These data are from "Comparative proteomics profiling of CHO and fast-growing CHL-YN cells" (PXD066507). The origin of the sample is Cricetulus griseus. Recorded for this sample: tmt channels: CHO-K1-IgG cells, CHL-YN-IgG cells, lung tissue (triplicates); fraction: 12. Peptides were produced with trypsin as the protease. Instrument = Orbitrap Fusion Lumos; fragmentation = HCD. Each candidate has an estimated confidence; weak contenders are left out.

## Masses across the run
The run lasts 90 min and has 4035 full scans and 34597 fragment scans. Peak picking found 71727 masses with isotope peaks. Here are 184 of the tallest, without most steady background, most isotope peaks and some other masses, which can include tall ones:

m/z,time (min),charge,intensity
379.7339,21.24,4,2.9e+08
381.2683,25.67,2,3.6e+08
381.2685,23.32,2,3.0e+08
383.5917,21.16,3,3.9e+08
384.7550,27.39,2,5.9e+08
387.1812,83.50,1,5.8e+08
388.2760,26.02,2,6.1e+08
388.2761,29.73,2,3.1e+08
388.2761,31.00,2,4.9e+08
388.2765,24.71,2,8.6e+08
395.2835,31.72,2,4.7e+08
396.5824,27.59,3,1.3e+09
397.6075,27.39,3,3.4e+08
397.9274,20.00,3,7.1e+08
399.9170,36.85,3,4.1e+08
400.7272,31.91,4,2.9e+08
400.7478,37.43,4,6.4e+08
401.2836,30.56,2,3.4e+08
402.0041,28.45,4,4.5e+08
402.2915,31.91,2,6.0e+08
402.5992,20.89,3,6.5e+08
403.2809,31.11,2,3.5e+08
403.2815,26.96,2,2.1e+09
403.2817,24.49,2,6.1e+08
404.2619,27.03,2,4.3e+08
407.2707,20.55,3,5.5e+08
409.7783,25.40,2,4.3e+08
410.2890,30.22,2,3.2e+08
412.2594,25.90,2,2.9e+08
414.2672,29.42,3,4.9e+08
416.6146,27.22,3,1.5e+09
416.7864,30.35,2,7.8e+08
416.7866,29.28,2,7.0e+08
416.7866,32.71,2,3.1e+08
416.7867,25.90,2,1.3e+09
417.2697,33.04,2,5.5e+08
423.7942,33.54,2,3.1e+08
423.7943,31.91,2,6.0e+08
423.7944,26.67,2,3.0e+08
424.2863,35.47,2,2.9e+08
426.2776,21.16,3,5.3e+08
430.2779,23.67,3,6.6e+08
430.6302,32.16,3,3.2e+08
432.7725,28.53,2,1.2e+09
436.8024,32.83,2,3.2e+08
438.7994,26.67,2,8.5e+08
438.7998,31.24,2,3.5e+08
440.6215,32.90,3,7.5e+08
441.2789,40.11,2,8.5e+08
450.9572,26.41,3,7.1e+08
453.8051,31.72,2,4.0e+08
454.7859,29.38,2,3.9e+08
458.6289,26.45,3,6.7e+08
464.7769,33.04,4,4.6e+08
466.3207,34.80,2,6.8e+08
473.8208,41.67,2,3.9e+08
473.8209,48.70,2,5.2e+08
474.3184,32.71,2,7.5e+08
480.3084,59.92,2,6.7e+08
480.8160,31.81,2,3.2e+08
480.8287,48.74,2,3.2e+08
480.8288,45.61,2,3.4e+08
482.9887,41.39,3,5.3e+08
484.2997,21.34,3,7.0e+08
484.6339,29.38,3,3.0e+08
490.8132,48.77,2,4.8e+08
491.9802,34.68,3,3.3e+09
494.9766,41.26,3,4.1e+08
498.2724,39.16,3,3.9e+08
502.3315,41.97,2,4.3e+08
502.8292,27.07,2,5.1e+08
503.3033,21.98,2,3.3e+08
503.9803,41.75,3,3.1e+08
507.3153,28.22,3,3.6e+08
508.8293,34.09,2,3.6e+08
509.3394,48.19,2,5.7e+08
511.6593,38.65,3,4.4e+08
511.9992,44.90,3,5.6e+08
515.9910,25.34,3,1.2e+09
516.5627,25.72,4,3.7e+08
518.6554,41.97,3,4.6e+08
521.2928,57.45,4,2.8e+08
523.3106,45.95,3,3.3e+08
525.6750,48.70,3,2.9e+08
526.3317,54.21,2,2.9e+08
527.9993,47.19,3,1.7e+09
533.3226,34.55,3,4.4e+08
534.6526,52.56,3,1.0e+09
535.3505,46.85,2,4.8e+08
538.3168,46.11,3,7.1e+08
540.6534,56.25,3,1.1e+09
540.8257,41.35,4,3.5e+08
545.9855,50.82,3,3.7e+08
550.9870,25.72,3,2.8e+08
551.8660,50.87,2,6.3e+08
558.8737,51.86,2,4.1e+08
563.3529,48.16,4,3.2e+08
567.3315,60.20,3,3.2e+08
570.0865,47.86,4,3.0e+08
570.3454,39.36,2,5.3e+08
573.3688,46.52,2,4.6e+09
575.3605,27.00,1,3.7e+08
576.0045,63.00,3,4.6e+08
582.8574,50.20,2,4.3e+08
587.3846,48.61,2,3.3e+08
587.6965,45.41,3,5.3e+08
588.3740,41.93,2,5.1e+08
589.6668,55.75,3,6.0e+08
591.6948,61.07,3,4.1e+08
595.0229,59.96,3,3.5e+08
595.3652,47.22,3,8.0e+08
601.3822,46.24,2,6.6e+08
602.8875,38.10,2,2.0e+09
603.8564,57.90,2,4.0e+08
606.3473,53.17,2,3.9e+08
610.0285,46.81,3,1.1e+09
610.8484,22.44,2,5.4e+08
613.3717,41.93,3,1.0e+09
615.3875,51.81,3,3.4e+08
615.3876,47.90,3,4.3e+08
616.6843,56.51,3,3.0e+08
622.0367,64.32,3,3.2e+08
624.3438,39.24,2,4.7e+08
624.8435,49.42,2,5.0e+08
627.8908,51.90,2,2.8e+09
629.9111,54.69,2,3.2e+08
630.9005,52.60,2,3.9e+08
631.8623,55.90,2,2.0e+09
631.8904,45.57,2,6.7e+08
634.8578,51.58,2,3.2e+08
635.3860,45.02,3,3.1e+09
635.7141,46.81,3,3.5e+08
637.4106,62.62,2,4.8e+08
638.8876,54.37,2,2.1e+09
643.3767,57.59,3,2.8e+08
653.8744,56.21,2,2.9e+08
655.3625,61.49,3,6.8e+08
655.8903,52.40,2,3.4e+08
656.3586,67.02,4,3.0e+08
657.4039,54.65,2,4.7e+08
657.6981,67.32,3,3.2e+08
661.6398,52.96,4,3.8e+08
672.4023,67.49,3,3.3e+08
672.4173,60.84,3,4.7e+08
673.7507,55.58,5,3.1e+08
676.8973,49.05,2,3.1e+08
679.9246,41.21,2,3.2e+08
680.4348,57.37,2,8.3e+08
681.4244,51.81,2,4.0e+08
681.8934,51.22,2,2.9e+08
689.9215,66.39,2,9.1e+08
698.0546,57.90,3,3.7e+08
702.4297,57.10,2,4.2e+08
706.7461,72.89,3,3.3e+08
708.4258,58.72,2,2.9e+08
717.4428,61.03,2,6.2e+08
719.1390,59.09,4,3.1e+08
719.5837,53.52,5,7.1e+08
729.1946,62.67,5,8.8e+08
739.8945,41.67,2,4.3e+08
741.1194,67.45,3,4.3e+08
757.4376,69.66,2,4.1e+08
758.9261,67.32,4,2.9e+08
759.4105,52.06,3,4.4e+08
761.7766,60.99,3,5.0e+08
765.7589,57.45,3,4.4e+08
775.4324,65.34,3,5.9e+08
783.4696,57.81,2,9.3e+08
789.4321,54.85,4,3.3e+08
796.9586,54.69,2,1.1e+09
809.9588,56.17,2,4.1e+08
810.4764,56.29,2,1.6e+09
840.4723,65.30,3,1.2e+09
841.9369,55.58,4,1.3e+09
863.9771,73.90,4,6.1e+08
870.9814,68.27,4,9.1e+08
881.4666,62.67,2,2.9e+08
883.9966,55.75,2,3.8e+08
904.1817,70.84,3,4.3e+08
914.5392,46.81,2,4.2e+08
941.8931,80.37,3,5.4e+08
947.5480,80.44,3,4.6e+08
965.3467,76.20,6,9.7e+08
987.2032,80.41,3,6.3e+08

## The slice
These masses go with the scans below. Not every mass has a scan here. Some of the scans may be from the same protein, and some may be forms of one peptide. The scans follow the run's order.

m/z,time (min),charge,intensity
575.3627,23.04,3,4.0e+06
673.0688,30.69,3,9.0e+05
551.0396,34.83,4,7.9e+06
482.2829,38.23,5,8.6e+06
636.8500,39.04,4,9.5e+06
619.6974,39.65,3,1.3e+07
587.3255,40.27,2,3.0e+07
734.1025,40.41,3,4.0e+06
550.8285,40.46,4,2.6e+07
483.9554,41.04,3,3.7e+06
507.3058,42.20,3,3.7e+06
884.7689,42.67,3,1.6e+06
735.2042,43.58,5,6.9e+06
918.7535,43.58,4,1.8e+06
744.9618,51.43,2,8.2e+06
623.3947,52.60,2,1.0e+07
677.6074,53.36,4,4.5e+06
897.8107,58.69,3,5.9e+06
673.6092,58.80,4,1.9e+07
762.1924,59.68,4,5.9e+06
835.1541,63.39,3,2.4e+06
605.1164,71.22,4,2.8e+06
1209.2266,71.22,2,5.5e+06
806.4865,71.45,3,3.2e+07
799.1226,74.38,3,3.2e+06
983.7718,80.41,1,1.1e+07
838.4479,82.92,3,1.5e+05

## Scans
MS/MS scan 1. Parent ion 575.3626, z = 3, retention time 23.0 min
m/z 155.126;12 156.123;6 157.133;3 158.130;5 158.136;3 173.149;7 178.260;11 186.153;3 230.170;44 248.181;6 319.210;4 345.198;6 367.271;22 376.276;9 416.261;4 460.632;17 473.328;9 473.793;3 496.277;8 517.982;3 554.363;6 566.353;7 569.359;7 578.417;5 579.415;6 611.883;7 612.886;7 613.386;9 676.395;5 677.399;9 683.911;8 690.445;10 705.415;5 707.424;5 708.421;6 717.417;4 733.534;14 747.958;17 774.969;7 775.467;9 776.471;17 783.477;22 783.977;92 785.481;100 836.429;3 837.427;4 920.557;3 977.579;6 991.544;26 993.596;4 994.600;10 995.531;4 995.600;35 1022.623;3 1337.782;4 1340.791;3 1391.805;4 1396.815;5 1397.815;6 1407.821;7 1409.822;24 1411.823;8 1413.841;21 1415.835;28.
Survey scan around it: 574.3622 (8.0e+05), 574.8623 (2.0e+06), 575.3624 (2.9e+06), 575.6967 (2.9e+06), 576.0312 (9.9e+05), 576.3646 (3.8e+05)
Peptide call: (tmt)-DK(tmt)SSDK(tmt)K(tmt)
Chance of being right: 0.90
Close rivals: none in contention
Ion assignments:
y1: 376.28
y2: 733.53
y2^2: 367.27
y5: 1022.62
y6^2: 690.45
y6^3: 460.63
b1: 345.20
b5: 991.54
b5^2: 496.28
prec-18^3: 569.36
tag ion: 230.17

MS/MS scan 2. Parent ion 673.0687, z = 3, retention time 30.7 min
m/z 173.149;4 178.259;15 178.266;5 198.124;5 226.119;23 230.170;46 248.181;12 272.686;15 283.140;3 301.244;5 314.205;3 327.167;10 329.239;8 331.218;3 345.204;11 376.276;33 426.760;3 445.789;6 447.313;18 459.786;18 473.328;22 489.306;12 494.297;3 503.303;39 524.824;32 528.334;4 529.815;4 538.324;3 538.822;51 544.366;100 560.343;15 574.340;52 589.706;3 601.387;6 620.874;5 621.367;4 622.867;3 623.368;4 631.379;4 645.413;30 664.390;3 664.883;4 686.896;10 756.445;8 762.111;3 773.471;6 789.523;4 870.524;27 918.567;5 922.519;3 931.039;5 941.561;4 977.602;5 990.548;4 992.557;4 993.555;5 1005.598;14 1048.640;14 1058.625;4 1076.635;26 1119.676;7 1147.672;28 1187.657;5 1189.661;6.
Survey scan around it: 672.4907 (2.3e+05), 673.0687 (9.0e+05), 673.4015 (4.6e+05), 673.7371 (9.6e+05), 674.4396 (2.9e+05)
Peptide call: (tmt)-TK(tmt)TESAAPQTPAK(tmt)
Chance of being right: 0.99
Close rivals: none in contention
Ion assignments:
y1: 376.28
y2: 447.31
y3: 544.37
y3^2: 272.69
y4: 645.41
y5: 773.47
y6: 870.52
y7: 941.56
b1: 331.22
b3: 789.52
b4: 918.57
b4^2: 459.79
b5: 1005.60
b5^2: 503.30
b6: 1076.64
b6^2: 538.82
b7: 1147.67
b7^2: 574.34
b8^2: 622.87
b9^2: 686.90
y4-18^2: 314.21
y5-17: 756.45
y6-18^2: 426.76
b5-18^2: 494.30
b6-18: 1058.63
b6-18^2: 529.82
a5: 977.60
a6: 1048.64
a7: 1119.68
internal-PQ-28: 198.12
internal-PQ: 226.12
internal-PQT: 327.17
tag ion: 230.17
b8^2 M+1: 623.37

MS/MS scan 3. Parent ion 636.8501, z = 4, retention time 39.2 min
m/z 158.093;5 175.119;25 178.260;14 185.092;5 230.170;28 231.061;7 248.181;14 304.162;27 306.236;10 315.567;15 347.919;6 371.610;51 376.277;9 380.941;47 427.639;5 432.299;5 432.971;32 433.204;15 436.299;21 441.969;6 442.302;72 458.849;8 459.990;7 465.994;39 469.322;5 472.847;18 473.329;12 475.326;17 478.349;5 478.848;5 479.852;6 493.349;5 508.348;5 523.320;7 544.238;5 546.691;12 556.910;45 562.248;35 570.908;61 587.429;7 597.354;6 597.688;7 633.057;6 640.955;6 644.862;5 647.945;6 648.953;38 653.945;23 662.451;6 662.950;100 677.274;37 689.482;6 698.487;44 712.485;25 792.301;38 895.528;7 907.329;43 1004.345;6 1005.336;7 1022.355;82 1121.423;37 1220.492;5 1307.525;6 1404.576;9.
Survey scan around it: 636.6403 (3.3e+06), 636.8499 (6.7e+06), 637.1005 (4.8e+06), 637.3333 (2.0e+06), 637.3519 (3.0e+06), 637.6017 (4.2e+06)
Peptide call: (tmt)-K(tmt)K(tmt)PVPSVVDDDDEEER
Chance of being right: 0.99
Close rivals: none in contention
Ion assignments:
y1: 175.12
y2: 304.16
y3: 433.20
y4: 562.25
y5: 677.27
y6: 792.30
y7: 907.33
y8: 1022.36
y9: 1121.42
y10: 1220.49
y11: 1307.53
y12: 1404.58
b1: 587.43
b2^2: 472.85
b2^3: 315.57
b3^3: 347.92
b4^2: 570.91
b4^3: 380.94
b6^2: 662.95
b6^3: 442.30
b7^2: 712.49
b7^3: 475.33
b8^3: 508.35
b9^3: 546.69
y1-17: 158.09
y4-18: 544.24
y8-18: 1004.35
y8-17: 1005.34
b6-18^2: 653.95
internal-PS: 185.09
internal-DD: 231.06
tag ion: 230.17

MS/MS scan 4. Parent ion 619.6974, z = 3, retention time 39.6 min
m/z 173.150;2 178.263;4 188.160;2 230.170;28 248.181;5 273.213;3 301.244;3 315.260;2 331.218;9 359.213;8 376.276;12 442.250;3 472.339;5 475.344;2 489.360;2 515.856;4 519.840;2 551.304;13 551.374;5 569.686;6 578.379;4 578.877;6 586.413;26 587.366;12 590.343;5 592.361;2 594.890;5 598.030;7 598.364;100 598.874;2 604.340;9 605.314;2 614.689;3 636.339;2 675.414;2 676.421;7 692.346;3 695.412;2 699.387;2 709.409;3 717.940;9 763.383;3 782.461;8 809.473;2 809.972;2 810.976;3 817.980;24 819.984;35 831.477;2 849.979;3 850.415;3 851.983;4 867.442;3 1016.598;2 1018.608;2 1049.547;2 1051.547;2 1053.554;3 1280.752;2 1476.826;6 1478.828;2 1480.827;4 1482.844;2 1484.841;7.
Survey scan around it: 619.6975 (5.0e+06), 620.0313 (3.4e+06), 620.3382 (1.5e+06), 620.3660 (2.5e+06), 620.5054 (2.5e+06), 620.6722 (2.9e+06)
Peptide call: (tmt)-EM(ox)YSASK(tmt)PLK(tmt)
Chance of being right: 0.99
Close rivals: none in contention
Ion assignments:
y1: 376.28
y2: 489.36
y3: 586.41
y4^2: 472.34
y5^2: 515.86
y6^2: 551.37
y7^2: 594.89
y8^2: 676.42
b1: 359.21
b7^2: 636.34
b2-64: 442.25
b3-64: 605.31
b4-64: 692.35
b5-64: 763.38
b6-64: 850.42
a1: 331.22
prec-64^3: 598.36
tag ion: 230.17

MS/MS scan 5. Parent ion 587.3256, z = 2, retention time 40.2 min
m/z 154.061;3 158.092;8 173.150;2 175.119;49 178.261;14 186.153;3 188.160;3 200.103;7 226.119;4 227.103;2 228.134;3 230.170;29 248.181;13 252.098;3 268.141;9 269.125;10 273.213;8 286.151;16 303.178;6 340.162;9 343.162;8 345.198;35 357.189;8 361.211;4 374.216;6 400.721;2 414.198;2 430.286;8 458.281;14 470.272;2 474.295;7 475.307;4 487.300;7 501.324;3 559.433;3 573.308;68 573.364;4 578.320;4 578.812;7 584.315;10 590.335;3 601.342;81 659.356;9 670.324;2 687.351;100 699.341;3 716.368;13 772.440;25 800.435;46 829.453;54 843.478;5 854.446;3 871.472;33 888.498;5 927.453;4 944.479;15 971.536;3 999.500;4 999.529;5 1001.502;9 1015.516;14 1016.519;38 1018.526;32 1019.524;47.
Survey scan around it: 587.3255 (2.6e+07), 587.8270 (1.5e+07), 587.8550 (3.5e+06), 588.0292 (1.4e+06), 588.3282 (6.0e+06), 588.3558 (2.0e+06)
Peptide call: (tmt)-DIDNLAQR
Chance of being right: 0.99
Close rivals: none in contention
Ion assignments:
y1: 175.12
y2: 303.18
y3: 374.22
y4: 487.30
y5: 601.34
y6: 716.37
y7: 829.45
b1: 345.20
b2: 458.28
b3: 573.31
b4: 687.35
b5: 800.44
b6: 871.47
b7: 999.53
y1-17: 158.09
y2-17: 286.15
y3-17: 357.19
y4-17: 470.27
y5-17: 584.32
y6-17: 699.34
b4-17: 670.32
b6-17: 854.45
a2: 430.29
a4: 659.36
a5: 772.44
a6: 843.48
a7: 971.54
prec-18^2: 578.32
prec-17^2: 578.81
internal-AQ: 200.10
internal-NL: 228.13
internal-IDN: 343.16
internal-DNLA: 414.20
tag ion: 230.17

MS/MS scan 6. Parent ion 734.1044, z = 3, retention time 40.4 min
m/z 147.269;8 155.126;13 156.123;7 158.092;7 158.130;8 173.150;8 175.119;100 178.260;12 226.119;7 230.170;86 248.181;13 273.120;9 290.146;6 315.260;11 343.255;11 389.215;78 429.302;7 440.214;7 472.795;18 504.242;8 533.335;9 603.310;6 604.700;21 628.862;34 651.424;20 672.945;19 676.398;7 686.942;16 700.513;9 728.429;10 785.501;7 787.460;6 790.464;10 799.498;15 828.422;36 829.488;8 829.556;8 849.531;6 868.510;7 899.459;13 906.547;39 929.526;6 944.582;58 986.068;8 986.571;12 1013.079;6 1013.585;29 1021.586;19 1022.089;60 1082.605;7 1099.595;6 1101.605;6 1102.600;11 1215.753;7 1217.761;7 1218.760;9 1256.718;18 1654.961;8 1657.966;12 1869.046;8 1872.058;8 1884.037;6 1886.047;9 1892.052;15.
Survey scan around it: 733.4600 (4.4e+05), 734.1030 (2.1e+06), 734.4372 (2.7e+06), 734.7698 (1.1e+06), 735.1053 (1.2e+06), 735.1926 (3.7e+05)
Peptide call: (tmt)-LK(tmt)EDK(tmt)APQVDVDR
Chance of being right: 0.99
Close rivals: none in contention
Ion assignments:
y1: 175.12
y2: 290.15
y3: 389.22
y4: 504.24
y5: 603.31
y7: 828.42
y8: 899.46
y9: 1256.72
y9^2: 628.86
y12^2: 929.53
b1: 343.26
b2: 700.51
b3: 829.56
b4: 944.58
b4^2: 472.80
b5^2: 651.42
b6^2: 686.94
b8^2: 799.50
b10^2: 906.55
b12^2: 1013.59
y1-17: 158.09
y2-17: 273.12
a1: 315.26
prec-17^3: 728.43
internal-PQ: 226.12
internal-K(tmt)A: 429.30
internal-PQVD: 440.21
tag ion: 230.17

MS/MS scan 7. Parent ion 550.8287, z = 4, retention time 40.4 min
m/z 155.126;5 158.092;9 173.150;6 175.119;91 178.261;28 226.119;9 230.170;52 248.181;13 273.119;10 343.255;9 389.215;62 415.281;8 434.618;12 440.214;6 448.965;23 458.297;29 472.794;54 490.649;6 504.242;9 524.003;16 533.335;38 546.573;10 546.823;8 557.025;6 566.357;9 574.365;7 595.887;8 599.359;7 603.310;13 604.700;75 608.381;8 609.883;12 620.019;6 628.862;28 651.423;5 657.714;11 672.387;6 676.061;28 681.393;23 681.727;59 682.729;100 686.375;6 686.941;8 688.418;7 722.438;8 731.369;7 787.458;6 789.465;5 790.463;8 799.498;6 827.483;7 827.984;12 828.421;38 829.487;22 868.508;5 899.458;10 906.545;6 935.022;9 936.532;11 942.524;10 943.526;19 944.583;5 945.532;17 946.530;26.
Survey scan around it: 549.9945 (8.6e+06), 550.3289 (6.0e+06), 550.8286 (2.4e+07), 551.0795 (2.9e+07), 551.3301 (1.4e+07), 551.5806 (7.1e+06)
Same neutral mass as scan 6, in a different charge state and at about the same time. Recurring here: that scan's b10^2, y1, y3, y4, y5, y7, y8 and y9^2.
Peptide call: (tmt)-LK(tmt)EDK(tmt)APQVDVDR
Chance of being right: 0.99
Close rivals: none in contention
Ion assignments:
y1: 175.12
y3: 389.22
y4: 504.24
y5: 603.31
y6: 731.37
y7: 828.42
y8: 899.46
y9^2: 628.86
y10^2: 686.38
y12^3: 620.02
b1: 343.26
b3^2: 415.28
b4: 944.58
b4^2: 472.79
b5^2: 651.42
b5^3: 434.62
b6^2: 686.94
b6^3: 458.30
b7^3: 490.65
b8^2: 799.50
b8^3: 533.34
b9^3: 566.36
b10^2: 906.55
b10^3: 604.70
b12^3: 676.06
y1-17: 158.09
y2-17: 273.12
prec-17^4: 546.57
internal-PQ: 226.12
internal-PQVD: 440.21
tag ion: 230.17
prec-17^4 M+1: 546.82

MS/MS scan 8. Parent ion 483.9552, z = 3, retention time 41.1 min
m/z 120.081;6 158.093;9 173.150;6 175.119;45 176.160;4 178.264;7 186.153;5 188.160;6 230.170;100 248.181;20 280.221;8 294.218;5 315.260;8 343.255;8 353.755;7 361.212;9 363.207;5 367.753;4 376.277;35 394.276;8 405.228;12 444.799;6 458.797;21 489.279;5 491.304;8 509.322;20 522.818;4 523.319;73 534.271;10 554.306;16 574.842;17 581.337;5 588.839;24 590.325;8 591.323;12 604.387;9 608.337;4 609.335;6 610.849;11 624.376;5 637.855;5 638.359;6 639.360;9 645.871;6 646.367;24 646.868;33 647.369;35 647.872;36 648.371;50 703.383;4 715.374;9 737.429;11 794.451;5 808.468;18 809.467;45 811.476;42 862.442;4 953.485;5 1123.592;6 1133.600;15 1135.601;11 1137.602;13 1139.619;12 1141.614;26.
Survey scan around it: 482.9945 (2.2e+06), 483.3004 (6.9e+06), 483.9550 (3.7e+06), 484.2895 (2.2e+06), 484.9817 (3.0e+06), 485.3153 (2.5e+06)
Peptide call: (tmt)-ISK(tmt)EEMVR
Chance of being right: 0.99
Close rivals: none in contention
Ion assignments:
y1: 175.12
y3: 405.23
y4: 534.27
y7^2: 554.31
b1: 343.26
b3^2: 394.28
b4^2: 458.80
b5^2: 523.32
b6^2: 588.84
y1-17: 158.09
a1: 315.26
internal-SK(tmt)EE: 703.38
tag ion: 230.17

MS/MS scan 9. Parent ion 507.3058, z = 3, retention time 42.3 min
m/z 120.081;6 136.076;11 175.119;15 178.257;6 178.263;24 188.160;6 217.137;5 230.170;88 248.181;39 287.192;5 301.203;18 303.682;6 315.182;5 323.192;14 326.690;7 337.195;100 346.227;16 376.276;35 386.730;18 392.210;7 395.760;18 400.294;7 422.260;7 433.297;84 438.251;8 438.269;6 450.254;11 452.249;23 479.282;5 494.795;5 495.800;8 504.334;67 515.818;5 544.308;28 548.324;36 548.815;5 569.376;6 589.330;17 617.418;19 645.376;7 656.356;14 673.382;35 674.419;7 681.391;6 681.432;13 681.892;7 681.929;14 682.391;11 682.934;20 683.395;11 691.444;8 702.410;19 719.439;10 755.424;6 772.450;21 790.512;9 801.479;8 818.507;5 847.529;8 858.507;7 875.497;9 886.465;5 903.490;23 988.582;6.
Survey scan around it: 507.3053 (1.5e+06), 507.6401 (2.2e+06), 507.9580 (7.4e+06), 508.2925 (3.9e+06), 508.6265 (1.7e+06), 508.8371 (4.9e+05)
Peptide call: (tmt)-RATDVMIAGK(tmt)
Chance of being right: 0.99
Close rivals: none in contention
Ion assignments:
y1: 376.28
y2: 433.30
y3: 504.33
y4: 617.42
y6: 847.53
b4: 673.38
b4^2: 337.20
b5: 772.45
b5^2: 386.73
b6: 903.49
b6^2: 452.25
b8^2: 544.31
b4-17: 656.36
b5-17: 755.42
b6-17: 886.47
a6: 875.50
tag ion: 230.17

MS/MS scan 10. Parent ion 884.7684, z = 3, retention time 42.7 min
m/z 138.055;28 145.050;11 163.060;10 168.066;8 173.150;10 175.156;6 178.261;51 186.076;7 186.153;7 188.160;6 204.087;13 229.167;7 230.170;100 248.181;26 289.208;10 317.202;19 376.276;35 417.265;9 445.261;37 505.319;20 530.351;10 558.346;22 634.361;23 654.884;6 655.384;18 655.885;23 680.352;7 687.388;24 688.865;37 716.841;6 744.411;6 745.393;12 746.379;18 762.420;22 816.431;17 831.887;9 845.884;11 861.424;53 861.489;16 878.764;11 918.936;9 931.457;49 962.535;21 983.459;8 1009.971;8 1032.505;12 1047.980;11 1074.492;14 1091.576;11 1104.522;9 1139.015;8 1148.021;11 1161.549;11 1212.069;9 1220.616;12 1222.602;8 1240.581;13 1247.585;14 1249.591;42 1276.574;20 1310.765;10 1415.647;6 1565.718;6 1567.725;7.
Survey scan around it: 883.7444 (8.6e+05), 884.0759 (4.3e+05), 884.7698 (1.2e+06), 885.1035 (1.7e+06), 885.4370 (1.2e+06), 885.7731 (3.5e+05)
Peptide call: (tmt)-SQIEEDTEDREETVQEEK(tmt)
Chance of being right: 0.99
Close rivals: none in contention
Ion assignments:
y1: 376.28
y2: 505.32
y3: 634.36
y4: 762.42
y5: 861.49
y6: 962.54
y7: 1091.58
y8: 1220.62
y9^2: 688.87
y10^2: 746.38
y12^2: 861.42
y13^2: 918.94
y14^2: 983.46
y15^2: 1047.98
y16^2: 1104.52
b1: 317.20
b2: 445.26
b3: 558.35
b4: 687.39
b5: 816.43
b6: 931.46
b7: 1032.51
b8: 1161.55
b9: 1276.57
b10^2: 716.84
b12^2: 845.88
b15^2: 1009.97
b16^2: 1074.49
b17^2: 1139.02
y4-18: 744.41
y4-17: 745.39
y9-17^2: 680.35
b10-17: 1415.65
a1: 289.21
a2: 417.27
a3: 530.35
prec-18^3: 878.76
tag ion: 230.17

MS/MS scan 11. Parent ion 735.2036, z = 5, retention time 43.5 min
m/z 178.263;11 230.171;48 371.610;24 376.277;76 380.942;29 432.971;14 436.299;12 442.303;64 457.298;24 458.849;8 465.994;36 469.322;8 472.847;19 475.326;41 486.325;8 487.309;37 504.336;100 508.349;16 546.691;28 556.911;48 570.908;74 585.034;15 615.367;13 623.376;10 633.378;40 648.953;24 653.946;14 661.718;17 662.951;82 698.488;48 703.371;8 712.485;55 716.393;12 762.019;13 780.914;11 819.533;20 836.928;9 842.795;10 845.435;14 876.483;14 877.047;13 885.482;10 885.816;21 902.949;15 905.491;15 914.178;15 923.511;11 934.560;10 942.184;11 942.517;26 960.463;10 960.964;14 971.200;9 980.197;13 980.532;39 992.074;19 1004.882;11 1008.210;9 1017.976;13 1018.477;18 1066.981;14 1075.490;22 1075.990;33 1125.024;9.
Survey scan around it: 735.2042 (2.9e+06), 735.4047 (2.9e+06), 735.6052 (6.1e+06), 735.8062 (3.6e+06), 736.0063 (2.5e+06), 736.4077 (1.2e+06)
Compared with scan 3, the neutral mass is about 1127.61 Da heavier. The peaks in common include that scan's b4^2, b4^3, b6^2, b6^3, b7^2, b7^3, b8^3 and b9^3.
Peptide call: (tmt)-K(tmt)K(tmt)PVPSVVDDDDEEERQIGNTEQK(tmt)
Chance of being right: 0.99
Close rivals: none in contention
Ion assignments:
y1: 376.28
y2: 504.34
y3: 633.38
y6: 905.49
y10^2: 716.39
y11^2: 780.91
y12^2: 845.44
y13^2: 902.95
y14^2: 960.46
y15^2: 1017.98
y16^2: 1075.49
y17^2: 1125.02
b2^2: 472.85
b4^2: 570.91
b4^3: 380.94
b6^2: 662.95
b6^3: 442.30
b7^2: 712.49
b7^3: 475.33
b8^2: 762.02
b8^3: 508.35
b9^2: 819.53
b9^3: 546.69
b10^2: 877.05
b10^3: 585.03
b11^2: 934.56
b11^3: 623.38
b12^2: 992.07
b12^3: 661.72
b16^3: 842.80
b17^3: 885.48
b19^3: 942.18
b20^3: 980.20
y2-18: 486.33
y2-17: 487.31
y3-18: 615.37
y12-17^2: 836.93
y16-17^2: 1066.98
b6-18^2: 653.95
tag ion: 230.17
b17^3 M+1: 885.82
b19^3 M+1: 942.52
y14^2 M+1: 960.96
b20^3 M+1: 980.53
y15^2 M+1: 1018.48
y16^2 M+1: 1075.99

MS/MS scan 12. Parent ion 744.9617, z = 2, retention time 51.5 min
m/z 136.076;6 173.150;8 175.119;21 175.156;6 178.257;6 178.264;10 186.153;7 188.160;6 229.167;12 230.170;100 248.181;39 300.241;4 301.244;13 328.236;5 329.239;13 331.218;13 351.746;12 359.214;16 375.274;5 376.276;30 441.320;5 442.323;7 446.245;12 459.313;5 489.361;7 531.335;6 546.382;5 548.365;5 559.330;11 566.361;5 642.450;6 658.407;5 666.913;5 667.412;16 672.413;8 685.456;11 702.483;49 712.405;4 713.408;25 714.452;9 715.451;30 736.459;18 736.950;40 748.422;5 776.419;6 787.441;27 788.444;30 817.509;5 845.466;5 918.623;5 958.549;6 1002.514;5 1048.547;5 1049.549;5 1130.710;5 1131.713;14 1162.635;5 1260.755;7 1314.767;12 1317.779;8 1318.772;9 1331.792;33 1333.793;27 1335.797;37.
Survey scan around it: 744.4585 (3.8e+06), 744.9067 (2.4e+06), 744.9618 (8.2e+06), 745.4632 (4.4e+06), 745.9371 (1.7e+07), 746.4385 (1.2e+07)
Peptide call: (tmt)-ESLIDGIK(tmt)R
Chance of being right: 0.65
Close rivals: (tmt)-ESILDGLK(tmt)R (prob. 0.30)
The sequence fits with Ile and with Leu.
Ion assignments, assuming the first:
y1: 175.12
y4: 702.48
y4^2: 351.75
y5: 817.51
y8: 1130.71
b1: 359.21
b2: 446.25
b3: 559.33
b4: 672.41
b5: 787.44
y4-17: 685.46
a1: 331.22
a3: 531.34
tag ion: 230.17
Apparently also in the isolation window: (tmt)-VLSSC(cam)PEIK(tmt) [z=2] - y1 376.28, b2 442.32, y2 489.36, y4 715.45, b5 776.42, b7 1002.51, y7 1049.55, y8 1162.64

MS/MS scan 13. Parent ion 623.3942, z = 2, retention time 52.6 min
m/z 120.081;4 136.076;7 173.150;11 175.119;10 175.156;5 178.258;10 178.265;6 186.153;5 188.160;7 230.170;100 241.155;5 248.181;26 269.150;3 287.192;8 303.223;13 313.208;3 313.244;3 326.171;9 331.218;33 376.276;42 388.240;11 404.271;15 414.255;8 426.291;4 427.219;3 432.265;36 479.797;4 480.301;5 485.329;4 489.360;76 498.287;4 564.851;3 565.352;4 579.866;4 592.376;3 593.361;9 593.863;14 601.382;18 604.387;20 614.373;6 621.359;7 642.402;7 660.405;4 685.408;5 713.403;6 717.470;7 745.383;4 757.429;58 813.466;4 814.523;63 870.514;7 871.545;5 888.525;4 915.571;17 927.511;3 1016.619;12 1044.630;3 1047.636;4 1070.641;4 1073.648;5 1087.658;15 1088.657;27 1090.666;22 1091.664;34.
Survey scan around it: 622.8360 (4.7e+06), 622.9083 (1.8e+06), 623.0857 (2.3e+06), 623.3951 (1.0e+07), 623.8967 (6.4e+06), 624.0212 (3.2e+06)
Peptide call: (tmt)-TTPLDLK(tmt)
Chance of being right: 0.99
Close rivals: none in contention
Ion assignments:
y1: 376.28
y2: 489.36
y3: 604.39
y4: 717.47
y5: 814.52
y6: 915.57
b1: 331.22
b2: 432.27
b4: 642.40
b5: 757.43
b6: 870.51
b2-18: 414.26
a1: 303.22
a2: 404.27
internal-PLD: 326.17
internal-TPLD: 427.22
tag ion: 230.17
Apparently also in the isolation window: (tmt)-AALEAQNALHNMK(tmt) [z=3] - b3 485.33, b4 614.37, y3 621.36, b5 685.41, b6 813.47, b7 927.51

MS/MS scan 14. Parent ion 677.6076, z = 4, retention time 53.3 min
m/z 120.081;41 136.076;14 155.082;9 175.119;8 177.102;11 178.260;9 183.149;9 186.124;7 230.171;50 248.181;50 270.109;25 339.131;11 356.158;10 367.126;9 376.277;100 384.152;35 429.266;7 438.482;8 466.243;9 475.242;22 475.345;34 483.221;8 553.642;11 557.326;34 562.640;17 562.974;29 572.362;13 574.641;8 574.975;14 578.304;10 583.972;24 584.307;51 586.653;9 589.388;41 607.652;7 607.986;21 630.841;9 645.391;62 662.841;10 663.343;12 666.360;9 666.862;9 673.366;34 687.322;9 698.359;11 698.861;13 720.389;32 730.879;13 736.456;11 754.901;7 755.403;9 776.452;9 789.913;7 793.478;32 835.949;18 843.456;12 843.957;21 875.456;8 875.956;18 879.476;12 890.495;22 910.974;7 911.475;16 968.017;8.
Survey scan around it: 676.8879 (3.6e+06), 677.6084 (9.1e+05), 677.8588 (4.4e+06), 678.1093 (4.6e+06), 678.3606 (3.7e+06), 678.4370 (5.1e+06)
Peptide call: (tmt)-QAQYLGM(ox)PIDGPFK(tmt)PDHYR
Chance of being right: 0.99
Close rivals: none in contention
Ion assignments:
y1: 175.12
y3: 475.24
y5: 687.32
y9^2: 673.37
y10^2: 730.88
y12^2: 835.95
y15^3: 663.34
b2: 429.27
b3: 557.33
b4: 720.39
b6: 890.50
internal-DGP: 270.11
F immonium: 120.08
Y immonium: 136.08
tag ion: 230.17

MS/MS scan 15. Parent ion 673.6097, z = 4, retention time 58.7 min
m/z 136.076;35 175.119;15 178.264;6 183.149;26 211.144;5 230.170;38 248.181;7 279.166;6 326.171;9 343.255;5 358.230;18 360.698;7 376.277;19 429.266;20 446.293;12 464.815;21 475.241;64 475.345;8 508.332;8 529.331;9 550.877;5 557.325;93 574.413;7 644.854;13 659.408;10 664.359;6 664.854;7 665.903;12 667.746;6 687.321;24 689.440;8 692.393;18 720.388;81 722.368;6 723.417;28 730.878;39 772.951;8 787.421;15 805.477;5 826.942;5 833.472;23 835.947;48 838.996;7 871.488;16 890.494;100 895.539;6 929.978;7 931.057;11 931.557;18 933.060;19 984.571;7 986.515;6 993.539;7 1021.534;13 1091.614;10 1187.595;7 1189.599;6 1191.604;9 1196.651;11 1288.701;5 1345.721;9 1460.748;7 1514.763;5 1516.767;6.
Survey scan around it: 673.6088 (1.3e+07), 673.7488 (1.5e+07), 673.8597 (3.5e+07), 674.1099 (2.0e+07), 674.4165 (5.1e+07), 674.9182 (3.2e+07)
Against scan 14, the neutral mass is about 15.99 Da lighter. Recurring here: that scan's b3, b4, b6, y1, y3, y5, y10^2 and y12^2.
Peptide call: (tmt)-QAQYLGMPIDGPFK(tmt)PDHYR
Chance of being right: 0.99
Close rivals: none in contention
Ion assignments:
y1: 175.12
y3: 475.24
y5: 687.32
y8: 1288.70
y8^2: 644.85
y9: 1345.72
y10: 1460.75
y10^2: 730.88
y11^2: 787.42
y12^2: 835.95
y14^2: 929.98
y15^2: 986.52
b1: 358.23
b2: 429.27
b3: 557.33
b4: 720.39
b5: 833.47
b6: 890.49
b7: 1021.53
y9-18^2: 664.36
y9-17^2: 664.85
y10-17^2: 722.37
y12-18^2: 826.94
a3: 529.33
a4: 692.39
a5: 805.48
a7: 993.54
internal-PI-28: 183.15
internal-PI: 211.14
internal-PID: 326.17
internal-GPFK(tmt): 659.41
Y immonium: 136.08
tag ion: 230.17

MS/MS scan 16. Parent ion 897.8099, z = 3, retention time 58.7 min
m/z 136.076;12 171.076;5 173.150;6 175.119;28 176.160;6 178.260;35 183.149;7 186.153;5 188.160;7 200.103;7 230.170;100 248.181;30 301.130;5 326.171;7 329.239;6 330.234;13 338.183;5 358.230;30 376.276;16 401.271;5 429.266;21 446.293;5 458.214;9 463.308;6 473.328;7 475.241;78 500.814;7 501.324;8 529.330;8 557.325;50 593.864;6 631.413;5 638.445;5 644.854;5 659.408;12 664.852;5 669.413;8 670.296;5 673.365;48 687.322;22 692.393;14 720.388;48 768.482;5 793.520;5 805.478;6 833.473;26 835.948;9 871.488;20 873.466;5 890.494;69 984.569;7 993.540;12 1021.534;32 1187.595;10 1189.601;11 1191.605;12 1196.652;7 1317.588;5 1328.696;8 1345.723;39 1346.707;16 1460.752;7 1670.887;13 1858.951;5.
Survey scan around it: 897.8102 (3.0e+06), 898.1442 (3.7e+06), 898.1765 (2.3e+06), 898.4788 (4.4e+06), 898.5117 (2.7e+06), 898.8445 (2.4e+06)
The same neutral mass as scan 15, at another charge and at about the same time. Recurring here: that scan's b7, y1, y3, y5, y8^2, y9, y10 and y12^2.
Peptide call: (tmt)-QAQYLGMPIDGPFK(tmt)PDHYR
Chance of being right: 0.99
Close rivals: none in contention
Ion assignments:
y1: 175.12
y2: 338.18
y3: 475.24
y5: 687.32
y8^2: 644.85
y9: 1345.72
y9^2: 673.37
y10: 1460.75
y12: 1670.89
y12^2: 835.95
y14: 1858.95
b1: 358.23
b2: 429.27
b3: 557.33
b4: 720.39
b5: 833.47
b6: 890.49
b7: 1021.53
b10: 1346.71
y3-17: 458.21
y5-17: 670.30
y9-17^2: 664.85
b6-17: 873.47
b10-18: 1328.70
a1: 330.23
a2: 401.27
a3: 529.33
a4: 692.39
a5: 805.48
a7: 993.54
internal-AQ: 200.10
internal-HY: 301.13
internal-PID: 326.17
internal-GPFK(tmt): 659.41
Y immonium: 136.08
tag ion: 230.17

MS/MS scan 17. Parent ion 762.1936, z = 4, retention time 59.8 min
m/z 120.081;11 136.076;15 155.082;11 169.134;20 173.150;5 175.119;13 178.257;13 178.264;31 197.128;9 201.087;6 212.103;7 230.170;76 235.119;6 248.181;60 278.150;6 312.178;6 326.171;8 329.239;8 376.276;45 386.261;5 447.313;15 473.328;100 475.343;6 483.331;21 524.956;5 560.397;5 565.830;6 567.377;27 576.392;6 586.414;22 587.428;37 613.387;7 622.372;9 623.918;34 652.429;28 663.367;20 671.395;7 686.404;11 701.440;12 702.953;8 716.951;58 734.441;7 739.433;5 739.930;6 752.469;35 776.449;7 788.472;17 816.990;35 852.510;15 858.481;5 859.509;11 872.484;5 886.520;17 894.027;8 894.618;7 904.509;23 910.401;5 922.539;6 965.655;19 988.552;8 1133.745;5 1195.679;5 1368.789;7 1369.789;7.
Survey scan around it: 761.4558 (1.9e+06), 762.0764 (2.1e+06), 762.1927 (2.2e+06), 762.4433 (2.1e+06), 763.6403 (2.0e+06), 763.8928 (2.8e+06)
Peptide call: (tmt)-K(tmt)PPLAPALGEAEATGPVEASDLPK(tmt)
Chance of being right: 0.99
Close rivals: none in contention
Ion assignments:
y1: 376.28
y2: 473.33
y3: 586.41
y4: 701.44
y5: 788.47
y6: 859.51
y7: 988.55
b1: 587.43
b4: 894.62
b5: 965.66
b5^2: 483.33
b7: 1133.75
b7^2: 567.38
b8^2: 623.92
b9^2: 652.43
b10^2: 716.95
b11^2: 752.47
b12^2: 816.99
b13^2: 852.51
y11-17^2: 663.37
b14-18^2: 894.03
b15-18^2: 922.54
internal-GP: 155.08
internal-PV-28: 169.13
internal-PV: 197.13
internal-EA: 201.09
internal-PVE: 326.17
tag ion: 230.17

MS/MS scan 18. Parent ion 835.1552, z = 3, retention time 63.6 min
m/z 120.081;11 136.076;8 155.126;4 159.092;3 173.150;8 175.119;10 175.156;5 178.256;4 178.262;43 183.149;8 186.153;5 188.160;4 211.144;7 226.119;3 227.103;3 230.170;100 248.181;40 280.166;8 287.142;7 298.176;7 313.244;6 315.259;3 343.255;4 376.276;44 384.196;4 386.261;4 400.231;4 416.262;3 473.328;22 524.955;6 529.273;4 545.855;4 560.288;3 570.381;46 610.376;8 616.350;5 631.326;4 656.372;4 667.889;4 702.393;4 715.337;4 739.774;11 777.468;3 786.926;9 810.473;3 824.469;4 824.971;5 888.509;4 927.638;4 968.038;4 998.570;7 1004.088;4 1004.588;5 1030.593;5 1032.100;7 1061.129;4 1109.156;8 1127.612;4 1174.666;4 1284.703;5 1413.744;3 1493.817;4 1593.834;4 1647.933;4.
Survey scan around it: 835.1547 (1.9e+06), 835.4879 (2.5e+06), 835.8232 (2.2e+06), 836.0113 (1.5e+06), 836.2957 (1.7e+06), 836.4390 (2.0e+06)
Peptide call: (ac)-MLPLSIK(tmt)DDEYK(tmt)PPK(tmt)
Chance of being right: 0.99
Close rivals: none in contention
Ion assignments:
y1: 376.28
y2: 473.33
y3: 570.38
y4: 927.64
y5^2: 545.86
y6^2: 610.38
y7^2: 667.89
y11^2: 1004.09
y13^2: 1109.16
y13^3: 739.77
y14^3: 777.47
b2: 287.14
b3: 384.20
b9: 1284.70
b10: 1413.74
internal-PLS-18: 280.17
internal-PLS: 298.18
Y immonium: 136.08
tag ion: 230.17
y11^2 M+1: 1004.59

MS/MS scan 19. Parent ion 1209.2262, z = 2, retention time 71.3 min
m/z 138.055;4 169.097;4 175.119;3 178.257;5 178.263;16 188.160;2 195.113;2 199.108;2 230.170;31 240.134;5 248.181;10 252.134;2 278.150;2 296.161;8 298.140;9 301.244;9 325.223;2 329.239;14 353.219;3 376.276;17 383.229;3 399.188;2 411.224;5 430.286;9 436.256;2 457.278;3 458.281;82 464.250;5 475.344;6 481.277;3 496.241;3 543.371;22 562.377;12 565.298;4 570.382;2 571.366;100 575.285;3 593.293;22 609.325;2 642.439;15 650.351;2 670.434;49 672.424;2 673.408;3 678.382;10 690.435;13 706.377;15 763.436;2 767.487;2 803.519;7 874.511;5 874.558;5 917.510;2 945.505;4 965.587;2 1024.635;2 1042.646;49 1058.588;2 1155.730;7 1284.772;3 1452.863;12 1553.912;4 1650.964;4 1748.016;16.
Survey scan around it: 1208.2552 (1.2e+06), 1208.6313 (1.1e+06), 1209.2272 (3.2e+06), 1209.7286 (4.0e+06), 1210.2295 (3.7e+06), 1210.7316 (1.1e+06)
Peptide call: (tmt)-VELVPPTPAEIPAAIQSVK(tmt)
Chance of being right: 0.99
Close rivals: none in contention
Ion assignments:
y1: 376.28
y2: 475.34
y3: 562.38
y4: 690.44
y5: 803.52
y6: 874.56
y8: 1042.65
y9: 1155.73
y10: 1284.77
y12: 1452.86
y13: 1553.91
y14: 1650.96
y15: 1748.02
y15^2: 874.51
b1: 329.24
b2: 458.28
b3: 571.37
b4: 670.43
b5: 767.49
b7: 965.59
y4-18: 672.42
y4-17: 673.41
y8-18: 1024.64
a1: 301.24
a2: 430.29
a3: 543.37
a4: 642.44
internal-PA: 169.10
internal-PP: 195.11
internal-PT: 199.11
internal-PAA: 240.13
internal-PPT-18: 278.15
internal-PPT: 296.16
internal-PAE: 298.14
internal-IPAA: 353.22
internal-TPAE: 399.19
internal-PAEI: 411.22
internal-PPTPA: 464.25
internal-PAAIQ: 481.28
internal-PTPAE: 496.24
internal-PPTPAE: 593.29
internal-PTPAEI: 609.33
tag ion: 230.17

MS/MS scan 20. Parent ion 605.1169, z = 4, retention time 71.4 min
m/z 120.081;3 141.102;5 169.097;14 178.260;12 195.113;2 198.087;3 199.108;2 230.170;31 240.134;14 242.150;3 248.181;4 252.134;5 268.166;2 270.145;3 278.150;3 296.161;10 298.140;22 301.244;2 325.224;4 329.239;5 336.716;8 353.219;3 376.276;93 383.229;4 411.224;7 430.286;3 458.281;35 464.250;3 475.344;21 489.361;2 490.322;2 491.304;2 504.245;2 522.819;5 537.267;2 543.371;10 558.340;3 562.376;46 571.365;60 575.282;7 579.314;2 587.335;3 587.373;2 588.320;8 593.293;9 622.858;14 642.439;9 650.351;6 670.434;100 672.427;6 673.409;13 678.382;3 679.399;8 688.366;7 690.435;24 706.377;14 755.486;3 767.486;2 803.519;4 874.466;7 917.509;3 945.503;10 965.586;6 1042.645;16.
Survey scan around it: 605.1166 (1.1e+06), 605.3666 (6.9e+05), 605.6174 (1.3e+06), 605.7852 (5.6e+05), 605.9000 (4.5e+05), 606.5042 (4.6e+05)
The same neutral mass as scan 19, in a different charge state and at about the same time. Shared peaks include that scan's b5, b7, y1, y2, y3, y4, y5 and y8.
Peptide call: (tmt)-VELVPPTPAEIPAAIQSVK(tmt)
Chance of being right: 0.99
Close rivals: none in contention
Ion assignments:
y1: 376.28
y2: 475.34
y3: 562.38
y4: 690.44
y5: 803.52
y8: 1042.65
b1: 329.24
b2: 458.28
b3: 571.37
b4: 670.43
b5: 767.49
b7: 965.59
y4-18: 672.43
y4-17: 673.41
y4-18^2: 336.72
a1: 301.24
a2: 430.29
a3: 543.37
a4: 642.44
internal-PA-28: 141.10
internal-PA: 169.10
internal-PP: 195.11
internal-PT: 199.11
internal-PAA: 240.13
internal-IQ: 242.15
internal-TPA-18: 252.13
internal-TPA: 270.15
internal-PPT-18: 278.15
internal-PPT: 296.16
internal-PAE: 298.14
internal-IPAA: 353.22
internal-PAEI: 411.22
internal-PPTPA: 464.25
internal-PAEIPA: 579.31
internal-PPTPAE: 593.29
tag ion: 230.17

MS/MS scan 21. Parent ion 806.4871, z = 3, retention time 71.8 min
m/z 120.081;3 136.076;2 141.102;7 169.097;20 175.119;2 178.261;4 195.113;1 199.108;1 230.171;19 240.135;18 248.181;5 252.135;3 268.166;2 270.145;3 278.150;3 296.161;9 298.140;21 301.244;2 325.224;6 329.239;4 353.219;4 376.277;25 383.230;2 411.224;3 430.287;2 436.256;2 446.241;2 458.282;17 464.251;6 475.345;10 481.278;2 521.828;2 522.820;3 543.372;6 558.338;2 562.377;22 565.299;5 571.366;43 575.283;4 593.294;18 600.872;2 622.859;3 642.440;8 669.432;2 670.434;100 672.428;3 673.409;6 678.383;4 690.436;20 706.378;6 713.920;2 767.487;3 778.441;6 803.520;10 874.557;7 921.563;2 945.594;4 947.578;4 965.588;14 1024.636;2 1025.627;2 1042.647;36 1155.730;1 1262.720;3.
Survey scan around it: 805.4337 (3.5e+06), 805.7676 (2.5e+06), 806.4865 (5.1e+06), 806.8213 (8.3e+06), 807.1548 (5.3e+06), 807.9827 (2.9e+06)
The same neutral mass as scan 20, in a different charge state and at about the same time. The peaks in common include scan 20's b5, b7, y1, y2, y3, y4, y5 and y8.
Peptide call: (tmt)-VELVPPTPAEIPAAIQSVK(tmt)
Chance of being right: 0.99
Close rivals: none in contention
Ion assignments:
y1: 376.28
y2: 475.35
y3: 562.38
y4: 690.44
y5: 803.52
y6: 874.56
y7: 945.59
y8: 1042.65
y8^2: 521.83
y9: 1155.73
b1: 329.24
b2: 458.28
b3: 571.37
b4: 670.43
b5: 767.49
b7: 965.59
b10: 1262.72
y4-18: 672.43
y4-17: 673.41
y8-18: 1024.64
y8-17: 1025.63
b7-18: 947.58
a1: 301.24
a2: 430.29
a3: 543.37
a4: 642.44
internal-PA-28: 141.10
internal-PA: 169.10
internal-PP: 195.11
internal-PT: 199.11
internal-PAA: 240.14
internal-TPA-18: 252.14
internal-TPA: 270.15
internal-PPT-18: 278.15
internal-PPT: 296.16
internal-PAE: 298.14
internal-IPAA: 353.22
internal-PAEI: 411.22
internal-PPTPA: 464.25
internal-PAAIQ: 481.28
internal-PPTPAE: 593.29
tag ion: 230.17

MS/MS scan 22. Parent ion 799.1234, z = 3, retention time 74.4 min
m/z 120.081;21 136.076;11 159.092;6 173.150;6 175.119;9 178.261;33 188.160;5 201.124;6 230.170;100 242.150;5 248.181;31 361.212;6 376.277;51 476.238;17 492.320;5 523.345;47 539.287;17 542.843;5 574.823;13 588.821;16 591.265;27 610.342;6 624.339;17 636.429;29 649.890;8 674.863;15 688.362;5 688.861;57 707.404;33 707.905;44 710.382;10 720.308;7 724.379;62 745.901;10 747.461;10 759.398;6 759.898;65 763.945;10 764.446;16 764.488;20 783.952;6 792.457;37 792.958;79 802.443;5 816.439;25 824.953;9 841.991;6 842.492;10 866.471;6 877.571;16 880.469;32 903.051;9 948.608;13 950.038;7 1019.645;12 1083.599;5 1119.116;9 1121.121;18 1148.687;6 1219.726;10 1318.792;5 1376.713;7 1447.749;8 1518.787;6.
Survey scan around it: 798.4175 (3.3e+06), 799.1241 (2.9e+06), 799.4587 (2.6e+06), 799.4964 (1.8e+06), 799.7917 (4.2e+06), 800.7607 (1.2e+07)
Peptide call: (tmt)-MDDEK(tmt)VAEAALQIFK(tmt)
Chance of being right: 0.99
Close rivals: none in contention
Ion assignments:
y1: 376.28
y2: 523.35
y3: 636.43
y4: 764.49
y5: 877.57
y6: 948.61
y7: 1019.65
y8: 1148.69
y9: 1219.73
y10: 1318.79
y12^2: 903.05
b1: 361.21
b2: 476.24
b3: 591.27
b4: 720.31
b5^2: 539.29
b6^2: 588.82
b7^2: 624.34
b8: 1376.71
b8^2: 688.86
b9: 1447.75
b9^2: 724.38
b10: 1518.79
b10^2: 759.90
b11^2: 816.44
b12^2: 880.47
y4-17: 747.46
internal-LQ: 242.15
F immonium: 120.08
tag ion: 230.17

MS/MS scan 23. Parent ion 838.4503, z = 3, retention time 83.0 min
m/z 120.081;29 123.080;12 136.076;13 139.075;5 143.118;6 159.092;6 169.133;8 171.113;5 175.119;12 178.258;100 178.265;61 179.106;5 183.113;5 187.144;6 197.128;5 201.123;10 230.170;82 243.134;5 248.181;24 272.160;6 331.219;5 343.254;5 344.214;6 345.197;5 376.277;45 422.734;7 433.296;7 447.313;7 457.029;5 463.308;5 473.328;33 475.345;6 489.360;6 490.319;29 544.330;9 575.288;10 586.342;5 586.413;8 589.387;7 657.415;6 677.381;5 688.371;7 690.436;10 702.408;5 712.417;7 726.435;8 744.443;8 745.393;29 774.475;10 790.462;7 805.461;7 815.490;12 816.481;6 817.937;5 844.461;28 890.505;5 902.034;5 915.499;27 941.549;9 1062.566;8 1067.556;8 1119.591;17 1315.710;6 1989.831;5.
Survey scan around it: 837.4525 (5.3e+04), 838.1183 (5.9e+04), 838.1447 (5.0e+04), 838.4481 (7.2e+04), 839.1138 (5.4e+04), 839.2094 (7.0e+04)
Peptide call: (tmt)-TDEIGVAFGITIDFDTVNK(tmt)
Chance of being right: 0.90
Close rivals: none in contention
Ion assignments:
y1: 376.28
y2: 490.32
y3: 589.39
y4: 690.44
y5: 805.46
y7: 1067.56
b1: 331.22
b3: 575.29
b4: 688.37
b5: 745.39
b6: 844.46
b7: 915.50
b8: 1062.57
b9: 1119.59
b11-18: 1315.71
internal-GIT: 272.16
F immonium: 120.08
tag ion: 230.17

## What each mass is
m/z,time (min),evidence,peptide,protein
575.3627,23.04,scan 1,(tmt)-DK(tmt)SSDK(tmt)K(tmt),High mobility group nucleosomal binding domain 1 (A0A8C2LL87)
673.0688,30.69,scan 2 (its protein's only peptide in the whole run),(tmt)-TK(tmt)TESAAPQTPAK(tmt),Myl6b (rests on one peptide)
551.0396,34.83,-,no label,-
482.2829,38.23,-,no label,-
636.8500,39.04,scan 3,(tmt)-K(tmt)K(tmt)PVPSVVDDDDEEER,Pds5b
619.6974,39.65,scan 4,(tmt)-EM(ox)YSASK(tmt)PLK(tmt),Ahcy
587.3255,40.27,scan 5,(tmt)-DIDNLAQR,Lman1
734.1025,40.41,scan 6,(tmt)-LK(tmt)EDK(tmt)APQVDVDR,Gars1
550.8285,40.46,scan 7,(tmt)-LK(tmt)EDK(tmt)APQVDVDR,Gars1
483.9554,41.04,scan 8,(tmt)-ISK(tmt)EEMVR,Pds5b
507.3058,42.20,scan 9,(tmt)-RATDVMIAGK(tmt),Ahcy
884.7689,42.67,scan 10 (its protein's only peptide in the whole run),(tmt)-SQIEEDTEDREETVQEEK(tmt),Wdhd1 (rests on one peptide)
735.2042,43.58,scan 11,(tmt)-K(tmt)K(tmt)PVPSVVDDDDEEERQIGNTEQK(tmt),Pds5b
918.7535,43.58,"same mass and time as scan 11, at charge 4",(tmt)-K(tmt)K(tmt)PVPSVVDDDDEEERQIGNTEQK(tmt),Pds5b
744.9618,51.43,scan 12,(tmt)-ESLIDGIK(tmt)R (I or L uncertain),Ahcy
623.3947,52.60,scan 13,(tmt)-TTPLDLK(tmt),Ubr4
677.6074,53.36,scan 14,(tmt)-QAQYLGM(ox)PIDGPFK(tmt)PDHYR,Ahcy
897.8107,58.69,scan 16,(tmt)-QAQYLGMPIDGPFK(tmt)PDHYR,Ahcy
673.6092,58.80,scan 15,(tmt)-QAQYLGMPIDGPFK(tmt)PDHYR,Ahcy
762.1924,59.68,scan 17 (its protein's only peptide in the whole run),(tmt)-K(tmt)PPLAPALGEAEATGPVEASDLPK(tmt),Ccnk (rests on one peptide)
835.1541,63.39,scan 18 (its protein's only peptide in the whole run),(ac)-MLPLSIK(tmt)DDEYK(tmt)PPK(tmt),Slc30a7 (rests on one peptide)
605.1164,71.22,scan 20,(tmt)-VELVPPTPAEIPAAIQSVK(tmt),Histone-lysine N-methyltransferase 2A (A0A061I640)
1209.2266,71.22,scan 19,(tmt)-VELVPPTPAEIPAAIQSVK(tmt),Histone-lysine N-methyltransferase 2A (A0A061I640)
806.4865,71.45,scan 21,(tmt)-VELVPPTPAEIPAAIQSVK(tmt),Histone-lysine N-methyltransferase 2A (A0A061I640)
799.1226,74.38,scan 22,(tmt)-MDDEK(tmt)VAEAALQIFK(tmt),Pds5b
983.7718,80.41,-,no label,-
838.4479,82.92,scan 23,(tmt)-TDEIGVAFGITIDFDTVNK(tmt),Gars1

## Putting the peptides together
- Scans 3, 8, 11 and 22: 4 peptides of Sister chromatid cohesion protein PDS5 homolog B isoform X10 (Pds5b, A0A9J7K4A5). These scans cover residues 26-33, 695-709 and 1331-1354 of its 1463 residues.
- Scans 4, 9, 12, 14, 15 and 16: 4 peptides of Adenosylhomocysteinase (Ahcy, G3HAN8). These scans cover residues 37-46, 197-214 and 413-431 of its 432 residues.
- Scans 6, 7 and 23: 2 peptides of Glycine--tRNA ligase (Gars1, A0A9J7JZ26). These scans cover residues 77-89 and 657-675 of its 735 residues.